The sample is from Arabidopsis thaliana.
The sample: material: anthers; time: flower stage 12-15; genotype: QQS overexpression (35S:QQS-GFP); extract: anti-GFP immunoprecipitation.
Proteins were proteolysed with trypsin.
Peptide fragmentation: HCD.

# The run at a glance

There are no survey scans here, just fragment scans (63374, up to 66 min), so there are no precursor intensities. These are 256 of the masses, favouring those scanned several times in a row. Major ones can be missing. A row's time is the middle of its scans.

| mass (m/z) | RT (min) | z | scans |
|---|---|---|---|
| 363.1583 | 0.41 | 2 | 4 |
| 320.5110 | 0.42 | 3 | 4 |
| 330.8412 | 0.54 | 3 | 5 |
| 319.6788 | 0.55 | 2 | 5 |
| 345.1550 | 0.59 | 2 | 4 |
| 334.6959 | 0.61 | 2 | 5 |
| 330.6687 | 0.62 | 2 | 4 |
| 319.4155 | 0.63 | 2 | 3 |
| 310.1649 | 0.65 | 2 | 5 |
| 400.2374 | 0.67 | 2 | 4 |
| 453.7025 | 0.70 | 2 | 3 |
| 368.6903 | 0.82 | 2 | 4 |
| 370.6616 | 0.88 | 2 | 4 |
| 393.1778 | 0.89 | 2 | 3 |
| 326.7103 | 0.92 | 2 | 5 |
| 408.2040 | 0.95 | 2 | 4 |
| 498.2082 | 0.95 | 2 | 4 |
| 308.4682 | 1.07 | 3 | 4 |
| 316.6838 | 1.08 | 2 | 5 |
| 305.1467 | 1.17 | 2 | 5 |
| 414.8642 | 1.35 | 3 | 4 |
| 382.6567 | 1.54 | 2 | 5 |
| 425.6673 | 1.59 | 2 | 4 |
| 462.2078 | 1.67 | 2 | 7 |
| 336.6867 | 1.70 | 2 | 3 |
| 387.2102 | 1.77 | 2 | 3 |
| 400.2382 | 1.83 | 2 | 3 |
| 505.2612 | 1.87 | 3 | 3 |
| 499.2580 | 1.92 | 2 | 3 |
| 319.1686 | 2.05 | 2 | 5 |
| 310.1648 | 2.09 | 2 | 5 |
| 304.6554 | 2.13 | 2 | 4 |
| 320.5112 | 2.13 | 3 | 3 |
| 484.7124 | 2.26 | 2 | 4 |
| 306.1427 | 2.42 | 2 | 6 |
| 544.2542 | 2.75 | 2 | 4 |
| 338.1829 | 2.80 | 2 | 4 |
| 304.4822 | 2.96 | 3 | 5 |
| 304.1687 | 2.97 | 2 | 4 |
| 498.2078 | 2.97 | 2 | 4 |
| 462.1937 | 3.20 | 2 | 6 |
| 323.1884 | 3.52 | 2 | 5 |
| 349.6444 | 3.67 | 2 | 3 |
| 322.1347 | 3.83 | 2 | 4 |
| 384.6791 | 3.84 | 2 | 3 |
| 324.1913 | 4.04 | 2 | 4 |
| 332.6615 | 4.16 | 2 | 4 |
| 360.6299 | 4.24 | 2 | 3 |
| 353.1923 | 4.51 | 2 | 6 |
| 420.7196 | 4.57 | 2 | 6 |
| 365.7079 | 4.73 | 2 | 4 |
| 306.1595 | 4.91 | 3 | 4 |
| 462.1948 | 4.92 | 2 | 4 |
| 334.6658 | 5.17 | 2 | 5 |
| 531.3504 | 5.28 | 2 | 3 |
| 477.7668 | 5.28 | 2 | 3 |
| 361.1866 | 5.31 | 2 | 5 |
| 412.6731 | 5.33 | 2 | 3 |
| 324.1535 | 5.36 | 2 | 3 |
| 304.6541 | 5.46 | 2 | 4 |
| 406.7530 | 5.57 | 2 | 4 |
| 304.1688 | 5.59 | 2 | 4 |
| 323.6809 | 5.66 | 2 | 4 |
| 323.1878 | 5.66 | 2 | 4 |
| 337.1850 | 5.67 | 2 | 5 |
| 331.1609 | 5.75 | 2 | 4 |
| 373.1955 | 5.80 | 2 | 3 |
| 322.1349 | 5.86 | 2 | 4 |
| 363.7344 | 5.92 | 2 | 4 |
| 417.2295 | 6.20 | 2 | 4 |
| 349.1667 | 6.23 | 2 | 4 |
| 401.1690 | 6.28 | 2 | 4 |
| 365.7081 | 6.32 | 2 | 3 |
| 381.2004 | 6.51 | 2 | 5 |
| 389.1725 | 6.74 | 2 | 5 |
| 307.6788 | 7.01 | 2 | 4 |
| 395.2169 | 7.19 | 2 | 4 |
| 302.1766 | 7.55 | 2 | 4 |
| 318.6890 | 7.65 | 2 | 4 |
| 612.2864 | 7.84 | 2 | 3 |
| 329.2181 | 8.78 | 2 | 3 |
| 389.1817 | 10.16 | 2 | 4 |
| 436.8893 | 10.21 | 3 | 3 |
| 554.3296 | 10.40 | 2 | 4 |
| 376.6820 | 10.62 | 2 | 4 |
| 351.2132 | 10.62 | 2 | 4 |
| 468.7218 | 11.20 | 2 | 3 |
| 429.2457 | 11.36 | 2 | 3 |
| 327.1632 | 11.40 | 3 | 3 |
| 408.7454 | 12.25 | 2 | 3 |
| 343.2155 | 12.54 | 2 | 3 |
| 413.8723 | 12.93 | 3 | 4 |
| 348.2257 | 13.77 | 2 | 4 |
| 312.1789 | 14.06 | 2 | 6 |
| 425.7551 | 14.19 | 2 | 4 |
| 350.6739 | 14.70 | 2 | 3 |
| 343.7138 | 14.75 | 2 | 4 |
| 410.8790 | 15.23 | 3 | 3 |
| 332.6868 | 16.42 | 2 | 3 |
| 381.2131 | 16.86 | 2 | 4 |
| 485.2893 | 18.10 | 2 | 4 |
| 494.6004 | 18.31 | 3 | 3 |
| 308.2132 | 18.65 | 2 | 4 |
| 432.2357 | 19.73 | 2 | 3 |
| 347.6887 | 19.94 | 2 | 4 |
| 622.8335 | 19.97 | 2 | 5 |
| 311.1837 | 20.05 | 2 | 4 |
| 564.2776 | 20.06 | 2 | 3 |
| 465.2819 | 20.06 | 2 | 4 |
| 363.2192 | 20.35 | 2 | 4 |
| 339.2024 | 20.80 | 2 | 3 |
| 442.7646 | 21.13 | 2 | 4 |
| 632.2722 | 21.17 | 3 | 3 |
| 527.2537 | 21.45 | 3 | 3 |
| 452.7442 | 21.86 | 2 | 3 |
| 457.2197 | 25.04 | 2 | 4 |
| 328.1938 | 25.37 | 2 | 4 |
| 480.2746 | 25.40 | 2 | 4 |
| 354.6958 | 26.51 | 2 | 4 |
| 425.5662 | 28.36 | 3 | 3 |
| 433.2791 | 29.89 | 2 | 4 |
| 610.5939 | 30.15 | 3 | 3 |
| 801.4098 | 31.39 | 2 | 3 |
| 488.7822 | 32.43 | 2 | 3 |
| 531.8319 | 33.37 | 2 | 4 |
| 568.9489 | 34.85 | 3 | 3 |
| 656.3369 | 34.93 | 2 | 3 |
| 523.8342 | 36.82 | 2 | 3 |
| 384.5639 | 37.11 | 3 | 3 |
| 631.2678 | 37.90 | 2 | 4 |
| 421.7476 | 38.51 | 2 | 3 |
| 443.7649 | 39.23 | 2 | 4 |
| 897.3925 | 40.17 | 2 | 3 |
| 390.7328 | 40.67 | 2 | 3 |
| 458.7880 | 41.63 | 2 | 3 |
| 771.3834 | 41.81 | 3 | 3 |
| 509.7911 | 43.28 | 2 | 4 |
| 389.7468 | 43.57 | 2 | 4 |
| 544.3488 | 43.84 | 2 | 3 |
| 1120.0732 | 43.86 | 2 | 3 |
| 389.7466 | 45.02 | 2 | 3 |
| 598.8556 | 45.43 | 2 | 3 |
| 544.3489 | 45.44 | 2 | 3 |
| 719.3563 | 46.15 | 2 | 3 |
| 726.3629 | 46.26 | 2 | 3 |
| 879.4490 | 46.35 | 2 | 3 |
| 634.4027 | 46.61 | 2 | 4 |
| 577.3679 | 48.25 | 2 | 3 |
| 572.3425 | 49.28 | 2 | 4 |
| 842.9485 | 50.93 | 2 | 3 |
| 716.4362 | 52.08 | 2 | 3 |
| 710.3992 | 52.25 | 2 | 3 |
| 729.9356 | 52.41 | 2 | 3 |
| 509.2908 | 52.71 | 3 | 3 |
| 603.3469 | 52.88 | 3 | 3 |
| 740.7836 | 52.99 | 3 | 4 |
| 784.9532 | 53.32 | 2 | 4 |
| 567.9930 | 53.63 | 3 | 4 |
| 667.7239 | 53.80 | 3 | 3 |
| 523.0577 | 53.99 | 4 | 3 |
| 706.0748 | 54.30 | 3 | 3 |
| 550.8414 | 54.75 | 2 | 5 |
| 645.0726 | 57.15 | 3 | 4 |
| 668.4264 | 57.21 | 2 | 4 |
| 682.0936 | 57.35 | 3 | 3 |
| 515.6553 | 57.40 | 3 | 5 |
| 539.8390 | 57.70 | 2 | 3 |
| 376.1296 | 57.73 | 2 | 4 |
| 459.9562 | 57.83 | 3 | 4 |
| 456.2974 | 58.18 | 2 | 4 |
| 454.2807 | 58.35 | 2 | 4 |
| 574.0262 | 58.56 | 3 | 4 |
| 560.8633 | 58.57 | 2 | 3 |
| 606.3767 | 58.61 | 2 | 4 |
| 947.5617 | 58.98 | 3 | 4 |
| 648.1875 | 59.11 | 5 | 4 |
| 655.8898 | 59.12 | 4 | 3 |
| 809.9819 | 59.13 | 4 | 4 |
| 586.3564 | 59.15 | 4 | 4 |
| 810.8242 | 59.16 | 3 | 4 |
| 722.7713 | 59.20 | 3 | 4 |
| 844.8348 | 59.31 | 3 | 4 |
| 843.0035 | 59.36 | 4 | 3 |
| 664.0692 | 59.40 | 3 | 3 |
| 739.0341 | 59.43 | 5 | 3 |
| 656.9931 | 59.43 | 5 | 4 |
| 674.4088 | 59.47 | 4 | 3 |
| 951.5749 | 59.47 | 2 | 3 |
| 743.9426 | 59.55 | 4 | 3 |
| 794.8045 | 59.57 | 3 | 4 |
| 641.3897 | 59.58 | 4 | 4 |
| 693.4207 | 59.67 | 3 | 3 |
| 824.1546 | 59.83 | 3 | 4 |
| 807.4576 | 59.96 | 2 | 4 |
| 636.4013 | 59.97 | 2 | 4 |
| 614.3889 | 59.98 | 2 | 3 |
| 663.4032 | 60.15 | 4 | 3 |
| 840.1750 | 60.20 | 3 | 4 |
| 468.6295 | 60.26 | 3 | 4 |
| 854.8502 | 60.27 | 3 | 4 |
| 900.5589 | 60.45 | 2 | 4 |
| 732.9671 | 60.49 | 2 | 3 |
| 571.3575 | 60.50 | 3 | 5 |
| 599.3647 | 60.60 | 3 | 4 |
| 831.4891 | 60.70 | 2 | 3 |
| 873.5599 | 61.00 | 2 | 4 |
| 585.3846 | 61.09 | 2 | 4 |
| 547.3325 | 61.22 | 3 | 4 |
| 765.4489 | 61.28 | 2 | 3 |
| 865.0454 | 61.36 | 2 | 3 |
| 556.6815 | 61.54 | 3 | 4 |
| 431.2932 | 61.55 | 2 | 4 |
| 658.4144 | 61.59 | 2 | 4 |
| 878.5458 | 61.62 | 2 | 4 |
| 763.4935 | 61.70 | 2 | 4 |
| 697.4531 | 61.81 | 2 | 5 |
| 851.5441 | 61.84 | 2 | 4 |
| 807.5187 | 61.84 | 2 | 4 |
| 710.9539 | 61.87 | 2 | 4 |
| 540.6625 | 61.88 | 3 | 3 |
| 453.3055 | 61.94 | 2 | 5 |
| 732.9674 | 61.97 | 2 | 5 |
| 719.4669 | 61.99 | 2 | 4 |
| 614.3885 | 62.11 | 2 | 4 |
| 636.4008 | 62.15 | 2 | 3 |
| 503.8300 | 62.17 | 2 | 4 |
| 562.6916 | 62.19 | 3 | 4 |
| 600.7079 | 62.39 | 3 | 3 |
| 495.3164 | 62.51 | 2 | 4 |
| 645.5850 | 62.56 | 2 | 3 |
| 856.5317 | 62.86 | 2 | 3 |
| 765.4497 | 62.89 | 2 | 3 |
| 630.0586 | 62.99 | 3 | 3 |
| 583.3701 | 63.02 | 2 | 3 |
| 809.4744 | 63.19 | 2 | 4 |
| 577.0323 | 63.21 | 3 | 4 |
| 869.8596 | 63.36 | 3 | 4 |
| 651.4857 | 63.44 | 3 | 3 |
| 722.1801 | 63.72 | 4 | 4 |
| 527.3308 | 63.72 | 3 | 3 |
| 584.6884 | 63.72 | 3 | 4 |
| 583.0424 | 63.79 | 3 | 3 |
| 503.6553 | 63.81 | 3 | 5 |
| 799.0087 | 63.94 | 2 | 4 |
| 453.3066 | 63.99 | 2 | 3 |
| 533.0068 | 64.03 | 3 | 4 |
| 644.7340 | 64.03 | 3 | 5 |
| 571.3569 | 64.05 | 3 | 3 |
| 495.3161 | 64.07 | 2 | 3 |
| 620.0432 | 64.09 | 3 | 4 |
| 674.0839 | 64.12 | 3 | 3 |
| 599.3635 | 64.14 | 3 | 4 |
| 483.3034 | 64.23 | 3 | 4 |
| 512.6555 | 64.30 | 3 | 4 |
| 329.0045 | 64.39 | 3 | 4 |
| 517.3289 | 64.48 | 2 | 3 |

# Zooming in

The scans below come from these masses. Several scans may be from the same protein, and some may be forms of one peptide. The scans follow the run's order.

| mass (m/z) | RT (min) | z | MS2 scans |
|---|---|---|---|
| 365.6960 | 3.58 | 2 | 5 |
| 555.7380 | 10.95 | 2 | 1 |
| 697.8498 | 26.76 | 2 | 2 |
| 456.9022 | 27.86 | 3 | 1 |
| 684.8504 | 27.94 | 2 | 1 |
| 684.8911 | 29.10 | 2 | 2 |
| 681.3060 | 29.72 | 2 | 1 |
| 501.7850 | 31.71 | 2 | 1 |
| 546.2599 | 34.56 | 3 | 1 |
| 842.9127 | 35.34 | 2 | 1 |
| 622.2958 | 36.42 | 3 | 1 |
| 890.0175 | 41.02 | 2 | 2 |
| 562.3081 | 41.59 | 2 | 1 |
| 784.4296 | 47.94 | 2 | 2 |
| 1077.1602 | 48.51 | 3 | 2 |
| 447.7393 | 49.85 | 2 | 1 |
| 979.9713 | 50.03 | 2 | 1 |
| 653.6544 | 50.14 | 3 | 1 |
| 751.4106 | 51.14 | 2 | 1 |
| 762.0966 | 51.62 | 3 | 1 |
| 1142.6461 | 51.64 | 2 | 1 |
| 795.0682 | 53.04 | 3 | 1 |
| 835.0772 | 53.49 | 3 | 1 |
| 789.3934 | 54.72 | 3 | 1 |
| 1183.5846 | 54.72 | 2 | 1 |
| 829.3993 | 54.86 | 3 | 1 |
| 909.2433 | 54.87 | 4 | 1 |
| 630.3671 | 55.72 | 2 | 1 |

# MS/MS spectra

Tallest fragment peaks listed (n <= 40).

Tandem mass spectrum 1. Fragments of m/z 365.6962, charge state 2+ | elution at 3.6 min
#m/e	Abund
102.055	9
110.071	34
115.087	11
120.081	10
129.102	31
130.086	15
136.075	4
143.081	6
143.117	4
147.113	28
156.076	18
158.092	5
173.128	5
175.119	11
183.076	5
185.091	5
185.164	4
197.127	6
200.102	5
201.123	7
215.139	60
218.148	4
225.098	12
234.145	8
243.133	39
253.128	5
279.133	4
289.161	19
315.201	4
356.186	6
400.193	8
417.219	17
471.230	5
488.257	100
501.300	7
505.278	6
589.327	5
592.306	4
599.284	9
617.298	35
Match: LEAQGGR (99%)
From: Jacalin-related lectin 35 (JAL35, O04309)
Annotated peaks:
m/z 102.055: imm. E
m/z 158.092: y1-NH3
m/z 175.119: y1
m/z 200.102: int. AQ
m/z 215.139: a2
m/z 243.133: b2
m/z 289.161: y3
m/z 400.193: y4-NH3
m/z 417.219: y4
m/z 471.230: y5-NH3
m/z 488.257: y5
m/z 599.284: y6-H2O
m/z 617.298: y6

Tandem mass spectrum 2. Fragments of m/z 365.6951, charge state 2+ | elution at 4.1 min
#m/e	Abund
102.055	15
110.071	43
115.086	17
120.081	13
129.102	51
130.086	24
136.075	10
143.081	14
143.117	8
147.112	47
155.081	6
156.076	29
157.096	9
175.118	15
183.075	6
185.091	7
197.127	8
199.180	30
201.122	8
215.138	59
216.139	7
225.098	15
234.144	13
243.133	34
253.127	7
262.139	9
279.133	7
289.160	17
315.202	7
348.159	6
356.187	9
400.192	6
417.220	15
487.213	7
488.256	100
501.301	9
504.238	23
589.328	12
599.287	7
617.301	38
Same precursor as scan 1. Recurring here: scan 1's b2, y1, y3, y4, y5 and y6.
Match: LEAQGGR (99%)
From: Jacalin-related lectin 35 (JAL35, O04309)
Annotated peaks:
m/z 102.055: imm. E
m/z 175.118: y1
m/z 215.138: a2
m/z 243.133: b2
m/z 289.160: y3
m/z 400.192: y4-NH3
m/z 417.220: y4
m/z 488.256: y5
m/z 599.287: y6-H2O
m/z 617.301: y6

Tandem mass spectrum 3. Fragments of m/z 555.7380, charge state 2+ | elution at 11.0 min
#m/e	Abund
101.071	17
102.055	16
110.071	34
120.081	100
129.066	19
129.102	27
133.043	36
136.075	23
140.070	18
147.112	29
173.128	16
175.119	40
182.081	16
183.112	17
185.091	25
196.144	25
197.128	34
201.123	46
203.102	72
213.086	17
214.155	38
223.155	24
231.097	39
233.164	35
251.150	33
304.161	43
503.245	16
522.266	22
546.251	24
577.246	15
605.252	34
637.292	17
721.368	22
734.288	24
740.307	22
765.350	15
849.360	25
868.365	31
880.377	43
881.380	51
Match: TEDQDAFER (99%)
From: 26S proteasome non-ATPase regulatory subunit 8 homolog A (RPN12A, Q9SGW3)
Annotated peaks:
m/z 101.071: imm. Q
m/z 102.055: imm. E
m/z 120.081: imm. F
m/z 175.119: y1
m/z 203.102: a2
m/z 213.086: b2-H2O
m/z 231.097: b2
m/z 304.161: y2
m/z 522.266: y4
m/z 637.292: y5
m/z 765.350: y6
m/z 880.377: y7

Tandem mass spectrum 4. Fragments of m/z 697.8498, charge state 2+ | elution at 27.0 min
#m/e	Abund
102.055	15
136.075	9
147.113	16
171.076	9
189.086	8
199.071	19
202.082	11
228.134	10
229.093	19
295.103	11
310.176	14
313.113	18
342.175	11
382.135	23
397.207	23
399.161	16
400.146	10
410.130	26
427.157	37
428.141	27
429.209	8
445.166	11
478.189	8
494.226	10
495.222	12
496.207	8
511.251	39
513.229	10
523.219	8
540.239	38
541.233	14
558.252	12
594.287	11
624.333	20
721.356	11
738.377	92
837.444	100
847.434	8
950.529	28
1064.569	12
Match: ESNNLVNINSYK (99%)
From: Large ribosomal subunit protein eL28y (RPL28C, Q9M0E2)
Annotated peaks:
m/z 102.055: a1
m/z 136.075: imm. Y
m/z 147.113: y1
m/z 189.086: a2
m/z 199.071: b2-H2O
m/z 202.082: int. SN
m/z 228.134: int. NL
m/z 229.093: int. NN
m/z 310.176: y2
m/z 313.113: b3-H2O
m/z 342.175: int. NNL
m/z 397.207: y3
m/z 427.157: b4-H2O
m/z 428.141: b4-NH3
m/z 429.209: int. SNNL
m/z 445.166: b4
m/z 494.226: y4-NH3
m/z 511.251: y4
m/z 540.239: b5-H2O
m/z 558.252: b5
m/z 624.333: y5
m/z 721.356: y6-NH3
m/z 738.377: y6
m/z 837.444: y7
m/z 950.529: y8
m/z 1064.569: y9

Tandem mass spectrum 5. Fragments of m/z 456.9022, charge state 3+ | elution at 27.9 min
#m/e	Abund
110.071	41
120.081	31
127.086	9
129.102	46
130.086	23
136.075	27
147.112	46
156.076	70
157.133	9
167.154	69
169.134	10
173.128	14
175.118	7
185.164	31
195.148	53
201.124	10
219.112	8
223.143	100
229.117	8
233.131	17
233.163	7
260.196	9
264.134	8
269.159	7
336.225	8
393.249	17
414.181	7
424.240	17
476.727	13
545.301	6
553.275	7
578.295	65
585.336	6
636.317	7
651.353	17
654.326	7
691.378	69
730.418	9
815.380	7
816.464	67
Match: IVGFHGSSSDLIH (65%)
From: Jacalin-related lectin 35 (JAL35, O04309), if the peptide is right
Annotated peaks:
m/z 110.071: imm. H
m/z 120.081: imm. F
m/z 156.076: y1
m/z 185.164: a2
m/z 195.148: b2-H2O
m/z 269.159: y2
m/z 476.727: y9²⁺
m/z 815.380: y8

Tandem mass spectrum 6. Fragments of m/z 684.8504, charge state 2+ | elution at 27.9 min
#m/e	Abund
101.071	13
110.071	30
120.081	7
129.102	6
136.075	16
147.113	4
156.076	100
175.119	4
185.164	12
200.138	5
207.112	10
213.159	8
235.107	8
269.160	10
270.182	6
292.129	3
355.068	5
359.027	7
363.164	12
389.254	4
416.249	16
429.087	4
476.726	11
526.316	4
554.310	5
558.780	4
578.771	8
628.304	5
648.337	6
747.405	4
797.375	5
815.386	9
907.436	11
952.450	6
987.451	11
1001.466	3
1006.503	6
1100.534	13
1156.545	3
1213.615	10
Match: IVGFHGSSSDLIH (99%)
From: Jacalin-related lectin 35 (JAL35, O04309)
Annotated peaks:
m/z 110.071: imm. H
m/z 120.081: imm. F
m/z 156.076: y1
m/z 185.164: a2
m/z 213.159: b2
m/z 269.160: y2
m/z 270.182: b3
m/z 476.726: y9²⁺
m/z 526.316: a5
m/z 554.310: b5
m/z 578.771: y11²⁺
m/z 628.304: y12²⁺
m/z 797.375: y8-H2O
m/z 815.386: y8
m/z 952.450: y9
m/z 987.451: b10
m/z 1100.534: b11
m/z 1213.615: b12

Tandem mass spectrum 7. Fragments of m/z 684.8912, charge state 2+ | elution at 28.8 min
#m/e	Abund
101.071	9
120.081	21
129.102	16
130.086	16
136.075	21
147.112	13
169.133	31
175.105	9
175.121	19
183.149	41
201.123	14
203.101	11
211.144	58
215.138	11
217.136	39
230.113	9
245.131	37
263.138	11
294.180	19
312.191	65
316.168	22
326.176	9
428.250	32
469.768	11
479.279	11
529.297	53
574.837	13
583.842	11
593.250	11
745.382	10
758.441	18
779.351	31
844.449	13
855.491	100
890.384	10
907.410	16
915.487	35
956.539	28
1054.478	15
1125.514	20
Match: TTPLTPPVSGGLTK (90%)
From: Jacalin-related lectin 35 (JAL35, O04309)
Annotated peaks:
m/z 129.102: y1-H2O
m/z 130.086: y1-NH3
m/z 147.112: y1
m/z 175.105: a2
m/z 203.101: b2
m/z 294.180: int. PPV
m/z 312.191: int. TPL
m/z 428.250: y9²⁺
m/z 469.768: y10-H2O²⁺
m/z 574.837: y12-H2O²⁺
m/z 583.842: y12²⁺
m/z 758.441: y8
m/z 855.491: y9
m/z 956.539: y10

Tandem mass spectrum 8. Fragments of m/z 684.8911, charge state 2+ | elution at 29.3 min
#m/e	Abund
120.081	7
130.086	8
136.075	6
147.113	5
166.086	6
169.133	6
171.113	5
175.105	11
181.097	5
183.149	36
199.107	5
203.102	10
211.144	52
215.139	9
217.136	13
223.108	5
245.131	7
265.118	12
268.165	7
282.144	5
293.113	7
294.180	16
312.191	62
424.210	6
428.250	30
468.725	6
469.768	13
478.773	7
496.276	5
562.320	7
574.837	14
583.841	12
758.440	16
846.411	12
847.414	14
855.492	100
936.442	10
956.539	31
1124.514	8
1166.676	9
Same precursor as scan 7. The peaks in common include that scan's b2, y1, y8, y9, y9²⁺, y10 and y12²⁺.
Match: TTPLTPPVSGGLTK (90%)
From: Jacalin-related lectin 35 (JAL35, O04309)
Annotated peaks:
m/z 130.086: y1-NH3
m/z 147.113: y1
m/z 171.113: int. GL
m/z 175.105: a2
m/z 181.097: int. TP-H2O
m/z 183.149: int. PL-CO
m/z 199.107: int. TP
m/z 203.102: b2
m/z 211.144: int. PL
m/z 215.139: int. LT
m/z 282.144: b3-H2O
m/z 294.180: int. PPV
m/z 312.191: int. TPL
m/z 428.250: y9²⁺
m/z 469.768: y10-H2O²⁺
m/z 478.773: y10²⁺
m/z 496.276: b5-H2O
m/z 562.320: y6
m/z 574.837: y12-H2O²⁺
m/z 583.841: y12²⁺
m/z 758.440: y8
m/z 855.492: y9
m/z 956.539: y10
m/z 1166.676: y12

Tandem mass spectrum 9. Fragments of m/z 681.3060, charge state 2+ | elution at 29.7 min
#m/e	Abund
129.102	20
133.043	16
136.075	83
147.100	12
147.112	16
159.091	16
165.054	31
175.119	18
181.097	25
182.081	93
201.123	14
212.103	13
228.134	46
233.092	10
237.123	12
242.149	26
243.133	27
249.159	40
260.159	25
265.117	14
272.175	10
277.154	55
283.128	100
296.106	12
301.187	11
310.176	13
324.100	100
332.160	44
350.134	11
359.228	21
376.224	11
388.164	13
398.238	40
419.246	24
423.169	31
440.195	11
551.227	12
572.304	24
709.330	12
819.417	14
Match: IYVGQGDSC(cam)VTY (75%)
From: Jacalin-related lectin 35 (JAL35, O04309), if the peptide is right
Annotated peaks:
m/z 133.043: imm. C(cam)
m/z 136.075: imm. Y
m/z 182.081: y1
m/z 249.159: a2
m/z 265.117: y2-H2O
m/z 277.154: b2
m/z 283.128: y2
m/z 376.224: b3

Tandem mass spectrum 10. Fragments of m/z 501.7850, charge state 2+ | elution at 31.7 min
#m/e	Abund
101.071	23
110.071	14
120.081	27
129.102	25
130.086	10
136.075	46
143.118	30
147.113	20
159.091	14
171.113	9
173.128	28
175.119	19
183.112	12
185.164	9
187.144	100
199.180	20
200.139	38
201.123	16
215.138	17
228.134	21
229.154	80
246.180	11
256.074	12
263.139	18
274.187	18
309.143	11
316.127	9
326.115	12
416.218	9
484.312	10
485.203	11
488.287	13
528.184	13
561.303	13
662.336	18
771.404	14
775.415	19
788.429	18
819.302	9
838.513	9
Match: TIQVWEVK (98%)
From: 1,4-dihydroxy-2-naphthoyl-CoA thioesterase 1 (DHNAT1, Q9SX65)
Annotated peaks:
m/z 101.071: imm. Q
m/z 129.102: y1-H2O
m/z 130.086: y1-NH3
m/z 147.113: y1
m/z 159.091: imm. W
m/z 187.144: a2
m/z 215.138: b2
m/z 229.154: y2-NH3
m/z 246.180: y2
m/z 561.303: y4
m/z 771.404: y6-NH3
m/z 788.429: y6

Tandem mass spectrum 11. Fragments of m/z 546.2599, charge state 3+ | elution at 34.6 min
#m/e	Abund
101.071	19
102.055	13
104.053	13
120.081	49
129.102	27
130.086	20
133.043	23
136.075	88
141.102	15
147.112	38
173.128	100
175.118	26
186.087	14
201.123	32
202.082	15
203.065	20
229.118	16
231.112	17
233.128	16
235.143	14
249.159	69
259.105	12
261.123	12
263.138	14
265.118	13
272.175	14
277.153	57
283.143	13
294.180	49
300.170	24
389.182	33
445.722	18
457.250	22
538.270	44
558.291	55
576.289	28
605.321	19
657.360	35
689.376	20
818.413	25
Match: IYVGQGDSC(cam)VTYFK (90%)
From: Jacalin-related lectin 35 (JAL35, O04309)
Annotated peaks:
m/z 101.071: imm. Q
m/z 120.081: imm. F
m/z 129.102: y1-H2O
m/z 130.086: y1-NH3
m/z 133.043: imm. C(cam)
m/z 136.075: imm. Y
m/z 147.112: y1
m/z 173.128: int. VT-CO
m/z 186.087: int. GQ
m/z 201.123: int. VT
m/z 203.065: int. DS
m/z 235.143: int. YV-CO
m/z 249.159: a2
m/z 263.138: int. YV
m/z 265.118: int. TY
m/z 277.153: b2
m/z 294.180: y2
m/z 558.291: y4
m/z 657.360: y5

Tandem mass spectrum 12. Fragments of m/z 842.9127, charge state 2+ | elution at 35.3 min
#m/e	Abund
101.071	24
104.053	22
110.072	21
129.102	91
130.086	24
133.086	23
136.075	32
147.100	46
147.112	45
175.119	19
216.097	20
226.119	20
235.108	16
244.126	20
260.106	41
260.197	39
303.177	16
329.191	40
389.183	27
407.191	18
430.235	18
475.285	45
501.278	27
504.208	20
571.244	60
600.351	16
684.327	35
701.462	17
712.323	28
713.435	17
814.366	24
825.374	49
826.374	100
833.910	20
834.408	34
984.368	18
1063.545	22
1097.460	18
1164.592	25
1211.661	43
Match: KDYNTC(cam)SDLLSQLK (99%)
From: 26S proteasome non-ATPase regulatory subunit 8 homolog A (RPN12A, Q9SGW3)
Annotated peaks:
m/z 101.071: imm. Q
m/z 129.102: y1-H2O
m/z 130.086: y1-NH3
m/z 136.075: imm. Y
m/z 147.112: y1
m/z 226.119: b2-H2O
m/z 244.126: b2
m/z 260.197: y2
m/z 389.183: b3-H2O
m/z 407.191: b3
m/z 475.285: y4
m/z 504.208: b4-NH3
m/z 701.462: y6
m/z 833.910: precursor-H2O²⁺
m/z 834.408: precursor-NH3²⁺
m/z 984.368: b8
m/z 1063.545: y9
m/z 1097.460: b9
m/z 1164.592: y10

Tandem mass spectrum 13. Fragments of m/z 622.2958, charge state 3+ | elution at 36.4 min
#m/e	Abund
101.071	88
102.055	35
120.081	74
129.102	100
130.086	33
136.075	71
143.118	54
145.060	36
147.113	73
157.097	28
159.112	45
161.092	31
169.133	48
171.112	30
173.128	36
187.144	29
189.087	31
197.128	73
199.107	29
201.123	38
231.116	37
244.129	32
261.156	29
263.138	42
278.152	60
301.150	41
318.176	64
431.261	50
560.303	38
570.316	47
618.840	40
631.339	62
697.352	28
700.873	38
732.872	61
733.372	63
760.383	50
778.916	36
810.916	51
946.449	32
Match: TSQPFGLTSGEEAELGGGK (90%)
From: Jacalin-related lectin 35 (JAL35, O04309)
Annotated peaks:
m/z 101.071: imm. Q
m/z 102.055: imm. E
m/z 120.081: imm. F
m/z 129.102: y1-H2O
m/z 130.086: y1-NH3
m/z 147.113: y1
m/z 161.092: a2
m/z 189.087: b2
m/z 244.129: y3-NH3
m/z 261.156: y3
m/z 301.150: y4-NH3
m/z 318.176: y4
m/z 431.261: y5
m/z 560.303: y6
m/z 631.339: y7
m/z 760.383: y8
m/z 946.449: y10

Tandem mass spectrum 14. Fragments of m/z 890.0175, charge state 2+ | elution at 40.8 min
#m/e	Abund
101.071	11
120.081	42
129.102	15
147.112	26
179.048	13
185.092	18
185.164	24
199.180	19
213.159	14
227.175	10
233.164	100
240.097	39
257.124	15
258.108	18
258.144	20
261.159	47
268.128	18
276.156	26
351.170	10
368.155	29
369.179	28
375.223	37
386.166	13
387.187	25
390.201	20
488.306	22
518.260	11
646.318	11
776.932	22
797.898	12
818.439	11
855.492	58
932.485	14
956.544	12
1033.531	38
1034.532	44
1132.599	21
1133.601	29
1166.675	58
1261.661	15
Against scan 7, this peptide measures about 410.25 Da heavier. Shared peaks include scan 7's y1, y9 and y10.
Match: IIPSTTPLTPPVSGGLTK (90%)
From: Jacalin-related lectin 35 (JAL35, O04309)
Annotated peaks:
m/z 129.102: y1-H2O
m/z 147.112: y1
m/z 199.180: a2
m/z 227.175: b2
m/z 387.187: int. PSTT
m/z 776.932: y16²⁺
m/z 855.492: y9
m/z 956.544: y10
m/z 1166.675: y12

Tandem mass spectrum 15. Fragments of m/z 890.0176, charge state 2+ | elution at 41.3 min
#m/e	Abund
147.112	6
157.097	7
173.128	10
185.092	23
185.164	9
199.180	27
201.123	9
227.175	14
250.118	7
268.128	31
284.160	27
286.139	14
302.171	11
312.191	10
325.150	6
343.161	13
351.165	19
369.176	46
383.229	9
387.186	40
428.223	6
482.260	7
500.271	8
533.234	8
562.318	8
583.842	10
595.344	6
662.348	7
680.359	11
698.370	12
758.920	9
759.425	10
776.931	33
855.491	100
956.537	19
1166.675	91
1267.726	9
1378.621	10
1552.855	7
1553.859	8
Same precursor as scan 14. Recurring here: scan 14's b2, y1, y9, y10, y12 and y16²⁺.
Match: IIPSTTPLTPPVSGGLTK (90%)
From: Jacalin-related lectin 35 (JAL35, O04309)
Annotated peaks:
m/z 147.112: y1
m/z 157.097: int. PS-CO
m/z 185.092: int. PS
m/z 199.180: a2
m/z 227.175: b2
m/z 268.128: int. PST-H2O
m/z 284.160: int. PVS
m/z 286.139: int. PST
m/z 312.191: int. TPL
m/z 387.186: int. PSTT
m/z 562.318: y6
m/z 583.842: y12²⁺
m/z 595.344: b6-H2O
m/z 776.931: y16²⁺
m/z 855.491: y9
m/z 956.537: y10
m/z 1166.675: y12
m/z 1267.726: y13
m/z 1552.855: y16
m/z 1553.859: y16 iso1

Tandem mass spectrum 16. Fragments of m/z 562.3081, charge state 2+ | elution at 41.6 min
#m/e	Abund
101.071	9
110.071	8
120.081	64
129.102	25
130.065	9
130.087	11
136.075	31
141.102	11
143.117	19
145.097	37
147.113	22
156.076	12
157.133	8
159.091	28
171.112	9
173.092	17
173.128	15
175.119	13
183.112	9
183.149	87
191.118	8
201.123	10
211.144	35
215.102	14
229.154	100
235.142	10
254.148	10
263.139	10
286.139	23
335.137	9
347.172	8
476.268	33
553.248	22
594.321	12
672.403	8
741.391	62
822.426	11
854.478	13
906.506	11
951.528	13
Match: TAPIFAQFTK (90%)
From: ATP synthase subunit O, mitochondrial (At5g13450, Q96251)
Annotated peaks:
m/z 101.071: imm. Q
m/z 120.081: imm. F
m/z 129.102: y1-H2O
m/z 130.087: y1-NH3
m/z 145.097: a2
m/z 147.113: y1
m/z 173.092: b2
m/z 347.172: int. FAQ
m/z 476.268: y8²⁺
m/z 594.321: y5
m/z 741.391: y6
m/z 854.478: y7
m/z 951.528: y8

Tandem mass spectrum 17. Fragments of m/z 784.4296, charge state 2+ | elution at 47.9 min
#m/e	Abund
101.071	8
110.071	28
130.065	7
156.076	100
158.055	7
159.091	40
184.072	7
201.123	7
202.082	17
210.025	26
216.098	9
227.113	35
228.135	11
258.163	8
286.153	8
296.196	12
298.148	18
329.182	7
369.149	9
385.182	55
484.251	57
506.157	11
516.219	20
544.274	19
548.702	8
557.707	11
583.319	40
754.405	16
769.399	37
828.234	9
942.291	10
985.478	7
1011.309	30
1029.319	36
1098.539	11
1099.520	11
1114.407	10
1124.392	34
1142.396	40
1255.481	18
Match: VTLIC(cam)NLPIPDNAK (60%)
From: 1,4-dihydroxy-2-naphthoyl-CoA thioesterase 1 (DHNAT1, Q9SX65), if the peptide is right
Annotated peaks:
m/z 201.123: b2
m/z 296.196: b3-H2O
m/z 544.274: y5
m/z 754.405: y7

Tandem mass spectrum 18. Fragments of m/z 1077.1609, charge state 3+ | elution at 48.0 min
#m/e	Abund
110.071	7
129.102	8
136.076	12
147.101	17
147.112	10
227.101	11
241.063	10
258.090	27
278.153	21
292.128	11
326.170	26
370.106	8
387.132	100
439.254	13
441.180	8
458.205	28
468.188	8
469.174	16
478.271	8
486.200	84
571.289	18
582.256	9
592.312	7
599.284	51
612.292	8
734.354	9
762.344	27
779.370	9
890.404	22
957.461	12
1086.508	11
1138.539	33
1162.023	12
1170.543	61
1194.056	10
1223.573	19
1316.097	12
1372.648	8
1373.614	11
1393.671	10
Match: C(cam)PEVLYQPSM(ox)IGMENAGIHETTYNSIMK (55%); else C(cam)PEVLYQPSMIGM(ox)ENAGIHETTYNSIMK (45%)
From: Actin-1 (ACT1, P0CJ46)
Annotated peaks under the best match:
m/z 110.071: imm. H
m/z 129.102: y1-H2O
m/z 136.076: imm. Y
m/z 147.112: y1
m/z 227.101: int. PE
m/z 258.090: b2
m/z 278.153: y2
m/z 292.128: int. YQ
m/z 326.170: int. PEV
m/z 387.132: b3
m/z 439.254: int. PEVL
m/z 458.205: a4
m/z 468.188: b4-H2O
m/z 478.271: y4
m/z 486.200: b4
m/z 571.289: a5
m/z 592.312: y5
m/z 599.284: b5
m/z 612.292: y10²⁺
m/z 734.354: a6
m/z 762.344: b6
m/z 890.404: b7
m/z 957.461: y8
m/z 1086.508: y9
m/z 1138.539: y21-CH4SO²⁺
m/z 1162.023: y21-NH3²⁺
m/z 1170.543: y21²⁺
m/z 1223.573: y10
m/z 1316.097: y23²⁺
m/z 1372.648: y24²⁺
m/z 1373.614: b12-H2O
m/z 1393.671: y12

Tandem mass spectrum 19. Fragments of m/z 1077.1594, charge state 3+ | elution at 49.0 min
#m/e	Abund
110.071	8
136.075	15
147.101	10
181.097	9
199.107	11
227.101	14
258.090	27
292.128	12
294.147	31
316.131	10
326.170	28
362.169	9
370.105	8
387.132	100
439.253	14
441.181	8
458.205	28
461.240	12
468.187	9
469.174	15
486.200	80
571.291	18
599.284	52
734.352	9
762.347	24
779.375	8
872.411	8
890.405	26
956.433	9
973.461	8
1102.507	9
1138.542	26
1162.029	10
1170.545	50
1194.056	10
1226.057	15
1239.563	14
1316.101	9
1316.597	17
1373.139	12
Match: C(cam)PEVLYQPSMIGMENAGIHETTYNSIM(ox)K (90%)
From: Actin-1 (ACT1, P0CJ46)
Annotated peaks:
m/z 110.071: imm. H
m/z 136.075: imm. Y
m/z 199.107: int. PE-CO
m/z 227.101: int. PE
m/z 258.090: b2
m/z 292.128: int. YQ
m/z 294.147: y2
m/z 316.131: int. PSM
m/z 326.170: int. PEV
m/z 387.132: b3
m/z 439.253: int. PEVL
m/z 458.205: a4
m/z 468.187: b4-H2O
m/z 486.200: b4
m/z 571.291: a5
m/z 599.284: b5
m/z 734.352: a6
m/z 762.347: b6
m/z 872.411: y7
m/z 890.405: b7
m/z 956.433: y17²⁺
m/z 973.461: y8
m/z 1102.507: y9
m/z 1162.029: y21-NH3²⁺
m/z 1226.057: y22-NH3²⁺
m/z 1239.563: y10
m/z 1316.101: y23²⁺
m/z 1316.597: y23²⁺ iso1

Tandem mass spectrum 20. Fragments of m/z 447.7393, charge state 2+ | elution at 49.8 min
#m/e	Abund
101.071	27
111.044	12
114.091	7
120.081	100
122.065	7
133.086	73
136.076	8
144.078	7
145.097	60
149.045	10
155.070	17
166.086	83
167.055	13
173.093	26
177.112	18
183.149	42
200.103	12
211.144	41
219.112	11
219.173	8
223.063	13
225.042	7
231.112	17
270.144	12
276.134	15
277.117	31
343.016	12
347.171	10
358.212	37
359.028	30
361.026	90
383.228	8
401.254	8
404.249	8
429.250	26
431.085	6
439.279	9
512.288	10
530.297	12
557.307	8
Match: TAPIFAQF (98%)
From: ATP synthase subunit O, mitochondrial (At5g13450, Q96251)
Annotated peaks:
m/z 101.071: imm. Q
m/z 120.081: imm. F
m/z 145.097: a2
m/z 166.086: y1
m/z 173.093: b2
m/z 270.144: b3
m/z 276.134: y2-H2O
m/z 277.117: y2-NH3
m/z 347.171: y3-H2O
m/z 358.212: int. PIF
m/z 383.228: b4
m/z 429.250: int. APIF
m/z 512.288: b5-H2O
m/z 530.297: b5
m/z 557.307: int. PIFAQ

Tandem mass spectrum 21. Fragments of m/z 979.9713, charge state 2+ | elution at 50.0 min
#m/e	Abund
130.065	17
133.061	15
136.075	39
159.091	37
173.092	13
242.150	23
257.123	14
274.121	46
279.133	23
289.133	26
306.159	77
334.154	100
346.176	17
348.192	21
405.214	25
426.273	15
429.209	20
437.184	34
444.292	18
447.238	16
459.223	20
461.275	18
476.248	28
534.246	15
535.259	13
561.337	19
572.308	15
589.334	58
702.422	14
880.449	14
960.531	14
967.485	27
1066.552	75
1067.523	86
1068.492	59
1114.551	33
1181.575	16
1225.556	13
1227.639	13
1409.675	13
Match: LC(cam)YIALDYEQELETAK (90%)
From: Actin-1 (ACT1, P0CJ46)
Annotated peaks:
m/z 136.075: imm. Y
m/z 274.121: b2
m/z 437.184: b3
m/z 1225.556: y10
m/z 1409.675: y12

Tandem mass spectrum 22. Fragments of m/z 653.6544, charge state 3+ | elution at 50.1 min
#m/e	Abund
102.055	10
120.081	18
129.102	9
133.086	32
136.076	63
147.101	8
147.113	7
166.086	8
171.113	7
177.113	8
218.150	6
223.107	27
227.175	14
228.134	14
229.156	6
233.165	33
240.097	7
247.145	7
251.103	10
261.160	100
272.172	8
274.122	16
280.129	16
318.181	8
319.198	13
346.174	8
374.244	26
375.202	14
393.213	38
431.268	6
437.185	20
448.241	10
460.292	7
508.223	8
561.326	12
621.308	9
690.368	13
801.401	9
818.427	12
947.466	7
Match: LC(cam)YIALDYEQELETAK (99%)
From: Actin-1 (ACT1, P0CJ46)
Annotated peaks:
m/z 102.055: imm. E
m/z 129.102: y1-H2O
m/z 136.076: imm. Y
m/z 147.113: y1
m/z 218.150: y2
m/z 274.122: b2
m/z 319.198: y3
m/z 437.185: b3
m/z 448.241: y4
m/z 508.223: int. C(cam)YIA
m/z 561.326: y5
m/z 621.308: b5
m/z 690.368: y6
m/z 801.401: y7-NH3
m/z 818.427: y7
m/z 947.466: y8

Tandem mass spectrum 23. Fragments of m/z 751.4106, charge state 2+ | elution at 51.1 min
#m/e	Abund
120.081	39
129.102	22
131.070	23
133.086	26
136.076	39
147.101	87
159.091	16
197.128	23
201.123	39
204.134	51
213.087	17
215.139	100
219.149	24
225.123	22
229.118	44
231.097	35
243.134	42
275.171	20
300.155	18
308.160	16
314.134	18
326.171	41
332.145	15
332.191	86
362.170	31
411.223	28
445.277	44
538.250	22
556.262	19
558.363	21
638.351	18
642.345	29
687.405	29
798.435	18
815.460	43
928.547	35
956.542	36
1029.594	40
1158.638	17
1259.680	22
Match: ELTETLQEIIGAGK (99%)
From: ATP synthase subunit O, mitochondrial (At5g13450, Q96251)
Annotated peaks:
m/z 129.102: y1-H2O
m/z 204.134: y2
m/z 213.087: int. TE-H2O
m/z 215.139: a2
m/z 225.123: b2-H2O
m/z 231.097: int. TE
m/z 243.134: b2
m/z 275.171: y3
m/z 314.134: int. TET-H2O
m/z 326.171: b3-H2O
m/z 332.145: int. TET
m/z 332.191: y4
m/z 445.277: y5
m/z 556.262: b5-H2O
m/z 558.363: y6
m/z 687.405: y7
m/z 798.435: y8-NH3
m/z 815.460: y8
m/z 928.547: y9
m/z 1029.594: y10
m/z 1158.638: y11
m/z 1259.680: y12

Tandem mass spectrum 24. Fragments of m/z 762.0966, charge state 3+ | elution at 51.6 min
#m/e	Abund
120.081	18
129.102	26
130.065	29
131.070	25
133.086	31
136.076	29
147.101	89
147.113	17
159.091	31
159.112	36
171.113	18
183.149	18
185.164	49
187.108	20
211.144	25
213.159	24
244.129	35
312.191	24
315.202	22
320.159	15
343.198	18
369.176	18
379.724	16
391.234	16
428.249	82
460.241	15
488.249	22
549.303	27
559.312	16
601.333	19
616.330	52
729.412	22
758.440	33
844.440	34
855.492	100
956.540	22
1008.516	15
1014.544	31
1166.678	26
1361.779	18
Compared with scan 15, the neutral mass is about 505.25 Da heavier. Recurring here: scan 15's y1, y9, y10 and y12.
Match: SVGVYIIPSTTPLTPPVSGGLTK (90%)
From: Jacalin-related lectin 35 (JAL35, O04309)
Annotated peaks:
m/z 129.102: y1-H2O
m/z 136.076: imm. Y
m/z 147.113: y1
m/z 159.112: a2
m/z 171.113: int. GL
m/z 183.149: int. IP-CO
m/z 187.108: b2
m/z 211.144: int. IP
m/z 244.129: b3
m/z 312.191: int. TPL
m/z 315.202: a4
m/z 320.159: int. GVY
m/z 343.198: b4
m/z 379.724: y8²⁺
m/z 428.249: y9²⁺
m/z 488.249: b5-H2O
m/z 601.333: b6-H2O
m/z 758.440: y8
m/z 855.492: y9
m/z 956.540: y10
m/z 1166.678: y12

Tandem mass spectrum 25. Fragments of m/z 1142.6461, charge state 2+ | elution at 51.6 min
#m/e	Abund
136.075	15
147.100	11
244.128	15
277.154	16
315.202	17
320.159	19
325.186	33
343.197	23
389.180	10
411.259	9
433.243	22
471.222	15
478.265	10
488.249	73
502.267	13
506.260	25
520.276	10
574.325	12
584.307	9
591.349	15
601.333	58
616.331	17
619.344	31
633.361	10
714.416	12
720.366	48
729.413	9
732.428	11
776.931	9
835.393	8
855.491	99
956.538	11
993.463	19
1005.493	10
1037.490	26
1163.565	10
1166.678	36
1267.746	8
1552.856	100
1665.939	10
The same neutral mass as scan 24, at another charge and at about the same time. Recurring here: scan 24's b3, b4, y9, y10 and y12.
Match: SVGVYIIPSTTPLTPPVSGGLTK (90%)
From: Jacalin-related lectin 35 (JAL35, O04309)
Annotated peaks:
m/z 136.075: imm. Y
m/z 244.128: b3
m/z 277.154: int. YI
m/z 315.202: a4
m/z 320.159: int. GVY
m/z 325.186: b4-H2O
m/z 343.197: b4
m/z 411.259: int. IIPS
m/z 433.243: int. GVYI
m/z 478.265: a5
m/z 488.249: b5-H2O
m/z 506.260: b5
m/z 591.349: a6
m/z 601.333: b6-H2O
m/z 619.344: b6
m/z 714.416: b7-H2O
m/z 732.428: b7
m/z 776.931: y16²⁺
m/z 855.491: y9
m/z 956.538: y10
m/z 1166.678: y12
m/z 1552.856: y16
m/z 1665.939: y17

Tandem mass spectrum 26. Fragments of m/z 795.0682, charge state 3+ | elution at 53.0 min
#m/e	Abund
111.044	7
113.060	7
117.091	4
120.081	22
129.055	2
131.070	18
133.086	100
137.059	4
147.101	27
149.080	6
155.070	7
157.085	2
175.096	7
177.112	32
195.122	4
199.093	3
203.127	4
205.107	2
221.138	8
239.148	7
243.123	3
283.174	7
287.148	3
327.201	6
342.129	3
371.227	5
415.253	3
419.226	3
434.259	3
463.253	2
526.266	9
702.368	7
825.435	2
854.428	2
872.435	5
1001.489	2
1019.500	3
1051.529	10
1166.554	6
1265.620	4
Match: QTLLGTEEFVVDPEDYITSVK (90%)
From: Jacalin-related lectin 35 (JAL35, O04309)
Annotated peaks:
m/z 120.081: imm. F
m/z 434.259: y4
m/z 526.266: y9²⁺
m/z 825.435: y7
m/z 854.428: b8-H2O
m/z 872.435: b8
m/z 1001.489: b9-H2O
m/z 1019.500: b9
m/z 1051.529: y9
m/z 1166.554: y10
m/z 1265.620: y11

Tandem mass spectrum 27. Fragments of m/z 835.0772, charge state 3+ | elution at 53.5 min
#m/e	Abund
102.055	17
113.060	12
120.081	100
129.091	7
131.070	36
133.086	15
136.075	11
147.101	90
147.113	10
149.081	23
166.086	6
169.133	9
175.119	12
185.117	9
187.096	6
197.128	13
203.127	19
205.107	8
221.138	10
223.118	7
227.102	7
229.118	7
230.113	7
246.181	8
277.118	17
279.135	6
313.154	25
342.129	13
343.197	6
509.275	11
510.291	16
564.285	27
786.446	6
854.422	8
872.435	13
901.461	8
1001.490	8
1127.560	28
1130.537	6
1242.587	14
Match: QTLLGTEEFEIDPEDYITYVK (99%)
From: Jacalin-related lectin 35 (JAL35, O04309)
Annotated peaks:
m/z 102.055: imm. E
m/z 120.081: imm. F
m/z 136.075: imm. Y
m/z 147.113: y1
m/z 227.102: int. PE
m/z 229.118: int. ID
m/z 230.113: b2
m/z 246.181: y2
m/z 277.118: int. EF
m/z 342.129: int. DPE
m/z 343.197: b3
m/z 510.291: y4
m/z 564.285: y9²⁺
m/z 786.446: y6
m/z 854.422: b8-H2O
m/z 872.435: b8
m/z 901.461: y7
m/z 1001.490: b9-H2O
m/z 1127.560: y9
m/z 1130.537: b10-H2O
m/z 1242.587: y10

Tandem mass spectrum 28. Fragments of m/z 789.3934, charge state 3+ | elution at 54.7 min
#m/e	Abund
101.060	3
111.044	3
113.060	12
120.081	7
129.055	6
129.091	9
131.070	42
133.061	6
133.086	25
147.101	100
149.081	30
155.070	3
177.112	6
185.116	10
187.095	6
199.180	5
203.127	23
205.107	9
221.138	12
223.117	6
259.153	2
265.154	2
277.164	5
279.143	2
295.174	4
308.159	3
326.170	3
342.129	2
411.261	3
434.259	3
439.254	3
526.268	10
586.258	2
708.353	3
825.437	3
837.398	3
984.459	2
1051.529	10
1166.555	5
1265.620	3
Relative to scan 26, the neutral mass is about 17.02 Da lighter. Recurring here: scan 26's y4, y7, y9, y9²⁺, y10 and y11.
Match: (pyro)-QTLLGTEEFVVDPEDYITSVK (90%)
From: Jacalin-related lectin 35 (JAL35, O04309)
Annotated peaks:
m/z 120.081: imm. F
m/z 308.159: b3-H2O
m/z 326.170: b3
m/z 411.261: a4
m/z 434.259: y4
m/z 439.254: b4
m/z 526.268: y9²⁺
m/z 708.353: b7-H2O
m/z 825.437: y7
m/z 837.398: b8-H2O
m/z 984.459: b9-H2O
m/z 1051.529: y9
m/z 1166.555: y10
m/z 1265.620: y11

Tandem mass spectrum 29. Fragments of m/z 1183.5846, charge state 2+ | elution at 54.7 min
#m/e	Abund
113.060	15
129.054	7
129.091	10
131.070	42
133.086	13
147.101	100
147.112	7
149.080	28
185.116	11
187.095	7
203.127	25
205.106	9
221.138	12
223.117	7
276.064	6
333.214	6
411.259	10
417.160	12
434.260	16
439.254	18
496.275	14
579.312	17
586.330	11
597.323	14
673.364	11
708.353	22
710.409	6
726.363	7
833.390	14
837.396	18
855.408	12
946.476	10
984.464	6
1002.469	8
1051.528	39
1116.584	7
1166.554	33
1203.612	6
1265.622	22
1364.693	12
The same neutral mass as scan 28, in a different charge state and at about the same time. Recurring here: scan 28's b4, y4, y9, y10 and y11.
Match: (pyro)-QTLLGTEEFVVDPEDYITSVK (99%)
From: Jacalin-related lectin 35 (JAL35, O04309)
Annotated peaks:
m/z 147.112: y1
m/z 333.214: y3
m/z 411.259: a4
m/z 417.160: int. GTEE
m/z 434.260: y4
m/z 439.254: b4
m/z 496.275: b5
m/z 579.312: b6-H2O
m/z 597.323: b6
m/z 708.353: b7-H2O
m/z 710.409: y6
m/z 726.363: b7
m/z 837.396: b8-H2O
m/z 855.408: b8
m/z 984.464: b9-H2O
m/z 1002.469: b9
m/z 1051.528: y9
m/z 1166.554: y10
m/z 1265.622: y11
m/z 1364.693: y12

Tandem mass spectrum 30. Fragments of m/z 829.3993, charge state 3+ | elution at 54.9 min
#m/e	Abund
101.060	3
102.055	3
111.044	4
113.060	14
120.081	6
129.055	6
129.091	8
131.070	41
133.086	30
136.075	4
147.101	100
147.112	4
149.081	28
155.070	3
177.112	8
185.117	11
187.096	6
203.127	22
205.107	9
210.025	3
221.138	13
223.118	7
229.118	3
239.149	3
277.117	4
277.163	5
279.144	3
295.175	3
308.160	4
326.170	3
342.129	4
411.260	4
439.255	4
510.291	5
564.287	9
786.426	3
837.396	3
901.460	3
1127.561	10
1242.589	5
Against scan 27, the neutral mass is about 17.03 Da lighter. The peaks in common include that scan's y1, y4, y7, y9, y9²⁺ and y10. Shifted by that mass: that scan's b3 to 326.170.
Match: (pyro)-QTLLGTEEFEIDPEDYITYVK (90%)
From: Jacalin-related lectin 35 (JAL35, O04309)
Annotated peaks:
m/z 102.055: imm. E
m/z 120.081: imm. F
m/z 136.075: imm. Y
m/z 147.112: y1
m/z 308.160: b3-H2O
m/z 326.170: b3
m/z 411.260: a4
m/z 439.255: b4
m/z 510.291: y4
m/z 564.287: y9²⁺
m/z 837.396: b8-H2O
m/z 901.460: y7
m/z 1127.561: y9
m/z 1242.589: y10

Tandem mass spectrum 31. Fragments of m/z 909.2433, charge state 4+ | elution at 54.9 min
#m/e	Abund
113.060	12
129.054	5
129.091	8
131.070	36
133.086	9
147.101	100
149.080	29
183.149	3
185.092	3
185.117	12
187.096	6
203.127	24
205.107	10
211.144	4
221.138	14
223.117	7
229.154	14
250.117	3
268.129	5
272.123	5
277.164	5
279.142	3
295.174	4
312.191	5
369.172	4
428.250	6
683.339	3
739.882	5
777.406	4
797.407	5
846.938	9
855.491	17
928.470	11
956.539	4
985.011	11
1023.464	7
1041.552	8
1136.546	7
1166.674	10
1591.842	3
Against scan 25, the neutral mass is about 1349.67 Da heavier. Recurring here: that scan's y9, y10 and y12.
Match: IVGFHGSSSDLIHSVGVYIIPSTTPLTPPVSGGLTK (60%)
From: Jacalin-related lectin 35 (JAL35, O04309), if the peptide is right
Annotated peaks:
m/z 428.250: y9²⁺
m/z 797.407: b16²⁺
m/z 846.938: b17²⁺
m/z 855.491: y9
m/z 928.470: b18²⁺
m/z 956.539: y10
m/z 985.011: b19²⁺
m/z 1041.552: b20²⁺
m/z 1166.674: y12

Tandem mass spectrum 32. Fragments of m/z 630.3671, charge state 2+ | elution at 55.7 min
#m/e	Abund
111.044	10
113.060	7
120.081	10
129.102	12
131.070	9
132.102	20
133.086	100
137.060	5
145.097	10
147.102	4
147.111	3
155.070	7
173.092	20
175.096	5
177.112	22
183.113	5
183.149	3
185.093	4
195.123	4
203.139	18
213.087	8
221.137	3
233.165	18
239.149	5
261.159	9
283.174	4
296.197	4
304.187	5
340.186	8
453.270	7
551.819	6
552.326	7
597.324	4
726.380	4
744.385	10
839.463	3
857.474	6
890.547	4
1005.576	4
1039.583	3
Match: LFGSPIEIVTAL (99%)
From: Jacalin-related lectin 35 (JAL35, O04309)
Annotated peaks:
m/z 120.081: imm. F
m/z 132.102: y1
m/z 203.139: y2
m/z 233.165: a2
m/z 261.159: b2
m/z 304.187: y3
m/z 340.186: int. PIE
m/z 453.270: int. PIEI
m/z 726.380: b7-H2O
m/z 744.385: b7
m/z 839.463: b8-H2O
m/z 857.474: b8
m/z 1039.583: b10-H2O

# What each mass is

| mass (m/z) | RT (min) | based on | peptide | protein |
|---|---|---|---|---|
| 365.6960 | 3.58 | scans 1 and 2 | LEAQGGR | JAL35 |
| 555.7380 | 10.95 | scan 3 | TEDQDAFER | RPN12A |
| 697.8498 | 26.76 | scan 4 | ESNNLVNINSYK | RPL28C |
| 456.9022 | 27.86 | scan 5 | IVGFHGSSSDLIH (uncertain) | JAL35, if the peptide is right |
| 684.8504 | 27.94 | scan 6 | IVGFHGSSSDLIH | JAL35 |
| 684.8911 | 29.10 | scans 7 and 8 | TTPLTPPVSGGLTK | JAL35 |
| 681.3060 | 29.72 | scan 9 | IYVGQGDSC(cam)VTY (uncertain) | JAL35, if the peptide is right |
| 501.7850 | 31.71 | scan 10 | TIQVWEVK | DHNAT1 |
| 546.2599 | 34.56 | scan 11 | IYVGQGDSC(cam)VTYFK | JAL35 |
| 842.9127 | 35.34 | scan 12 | KDYNTC(cam)SDLLSQLK | RPN12A |
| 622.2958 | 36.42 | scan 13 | TSQPFGLTSGEEAELGGGK | JAL35 |
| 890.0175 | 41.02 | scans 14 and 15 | IIPSTTPLTPPVSGGLTK | JAL35 |
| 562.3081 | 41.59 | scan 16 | TAPIFAQFTK | At5g13450 |
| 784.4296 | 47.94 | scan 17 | VTLIC(cam)NLPIPDNAK (uncertain) | DHNAT1, if the peptide is right |
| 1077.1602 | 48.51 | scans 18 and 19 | C(cam)PEVLYQPSMIGMENAGIHETTYNSIM(ox)K | ACT1 |
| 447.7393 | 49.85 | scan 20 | TAPIFAQF | At5g13450 |
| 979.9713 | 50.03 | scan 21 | LC(cam)YIALDYEQELETAK | ACT1 |
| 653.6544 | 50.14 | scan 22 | LC(cam)YIALDYEQELETAK | ACT1 |
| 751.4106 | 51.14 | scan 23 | ELTETLQEIIGAGK | At5g13450 |
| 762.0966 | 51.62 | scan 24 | SVGVYIIPSTTPLTPPVSGGLTK | JAL35 |
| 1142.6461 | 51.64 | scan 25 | SVGVYIIPSTTPLTPPVSGGLTK | JAL35 |
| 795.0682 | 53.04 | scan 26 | QTLLGTEEFVVDPEDYITSVK | JAL35 |
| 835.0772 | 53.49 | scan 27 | QTLLGTEEFEIDPEDYITYVK | JAL35 |
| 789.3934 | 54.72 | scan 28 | (pyro)-QTLLGTEEFVVDPEDYITSVK | JAL35 |
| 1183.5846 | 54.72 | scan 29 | (pyro)-QTLLGTEEFVVDPEDYITSVK | JAL35 |
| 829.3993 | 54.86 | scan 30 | (pyro)-QTLLGTEEFEIDPEDYITYVK | JAL35 |
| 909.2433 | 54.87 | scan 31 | IVGFHGSSSDLIHSVGVYIIPSTTPLTPPVSGGLTK (uncertain) | JAL35, if the peptide is right |
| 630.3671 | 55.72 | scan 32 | LFGSPIEIVTAL | JAL35 |

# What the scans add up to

- Scans 1, 2, 6, 7, 8, 11, 13, 14, 15, 24, 25, 26, 27, 28, 29, 30 and 32: 10 peptides of Jacalin-related lectin 35 (JAL35, O04309). These scans cover residues 5-11, 58-78, 84-95, 104-158, 212-232 and 331-344 of its 451 residues. Scans 5, 9 and 31 may belong here too.
- Scans 3 and 12: 2 peptides of 26S proteasome non-ATPase regulatory subunit 8 homolog A (RPN12A, Q9SGW3). These scans cover residues 22-35 and 75-83 of its 267 residues.
- Scans 16, 20 and 23: 3 peptides of ATP synthase subunit O, mitochondrial (At5g13450, Q96251). These scans cover residues 90-99 and 176-189 of its 238 residues.
- Scans 18, 19, 21 and 22: 2 peptides of Actin-1 (ACT1, P0CJ46). These scans cover residues 218-233 and 259-286 of its 377 residues.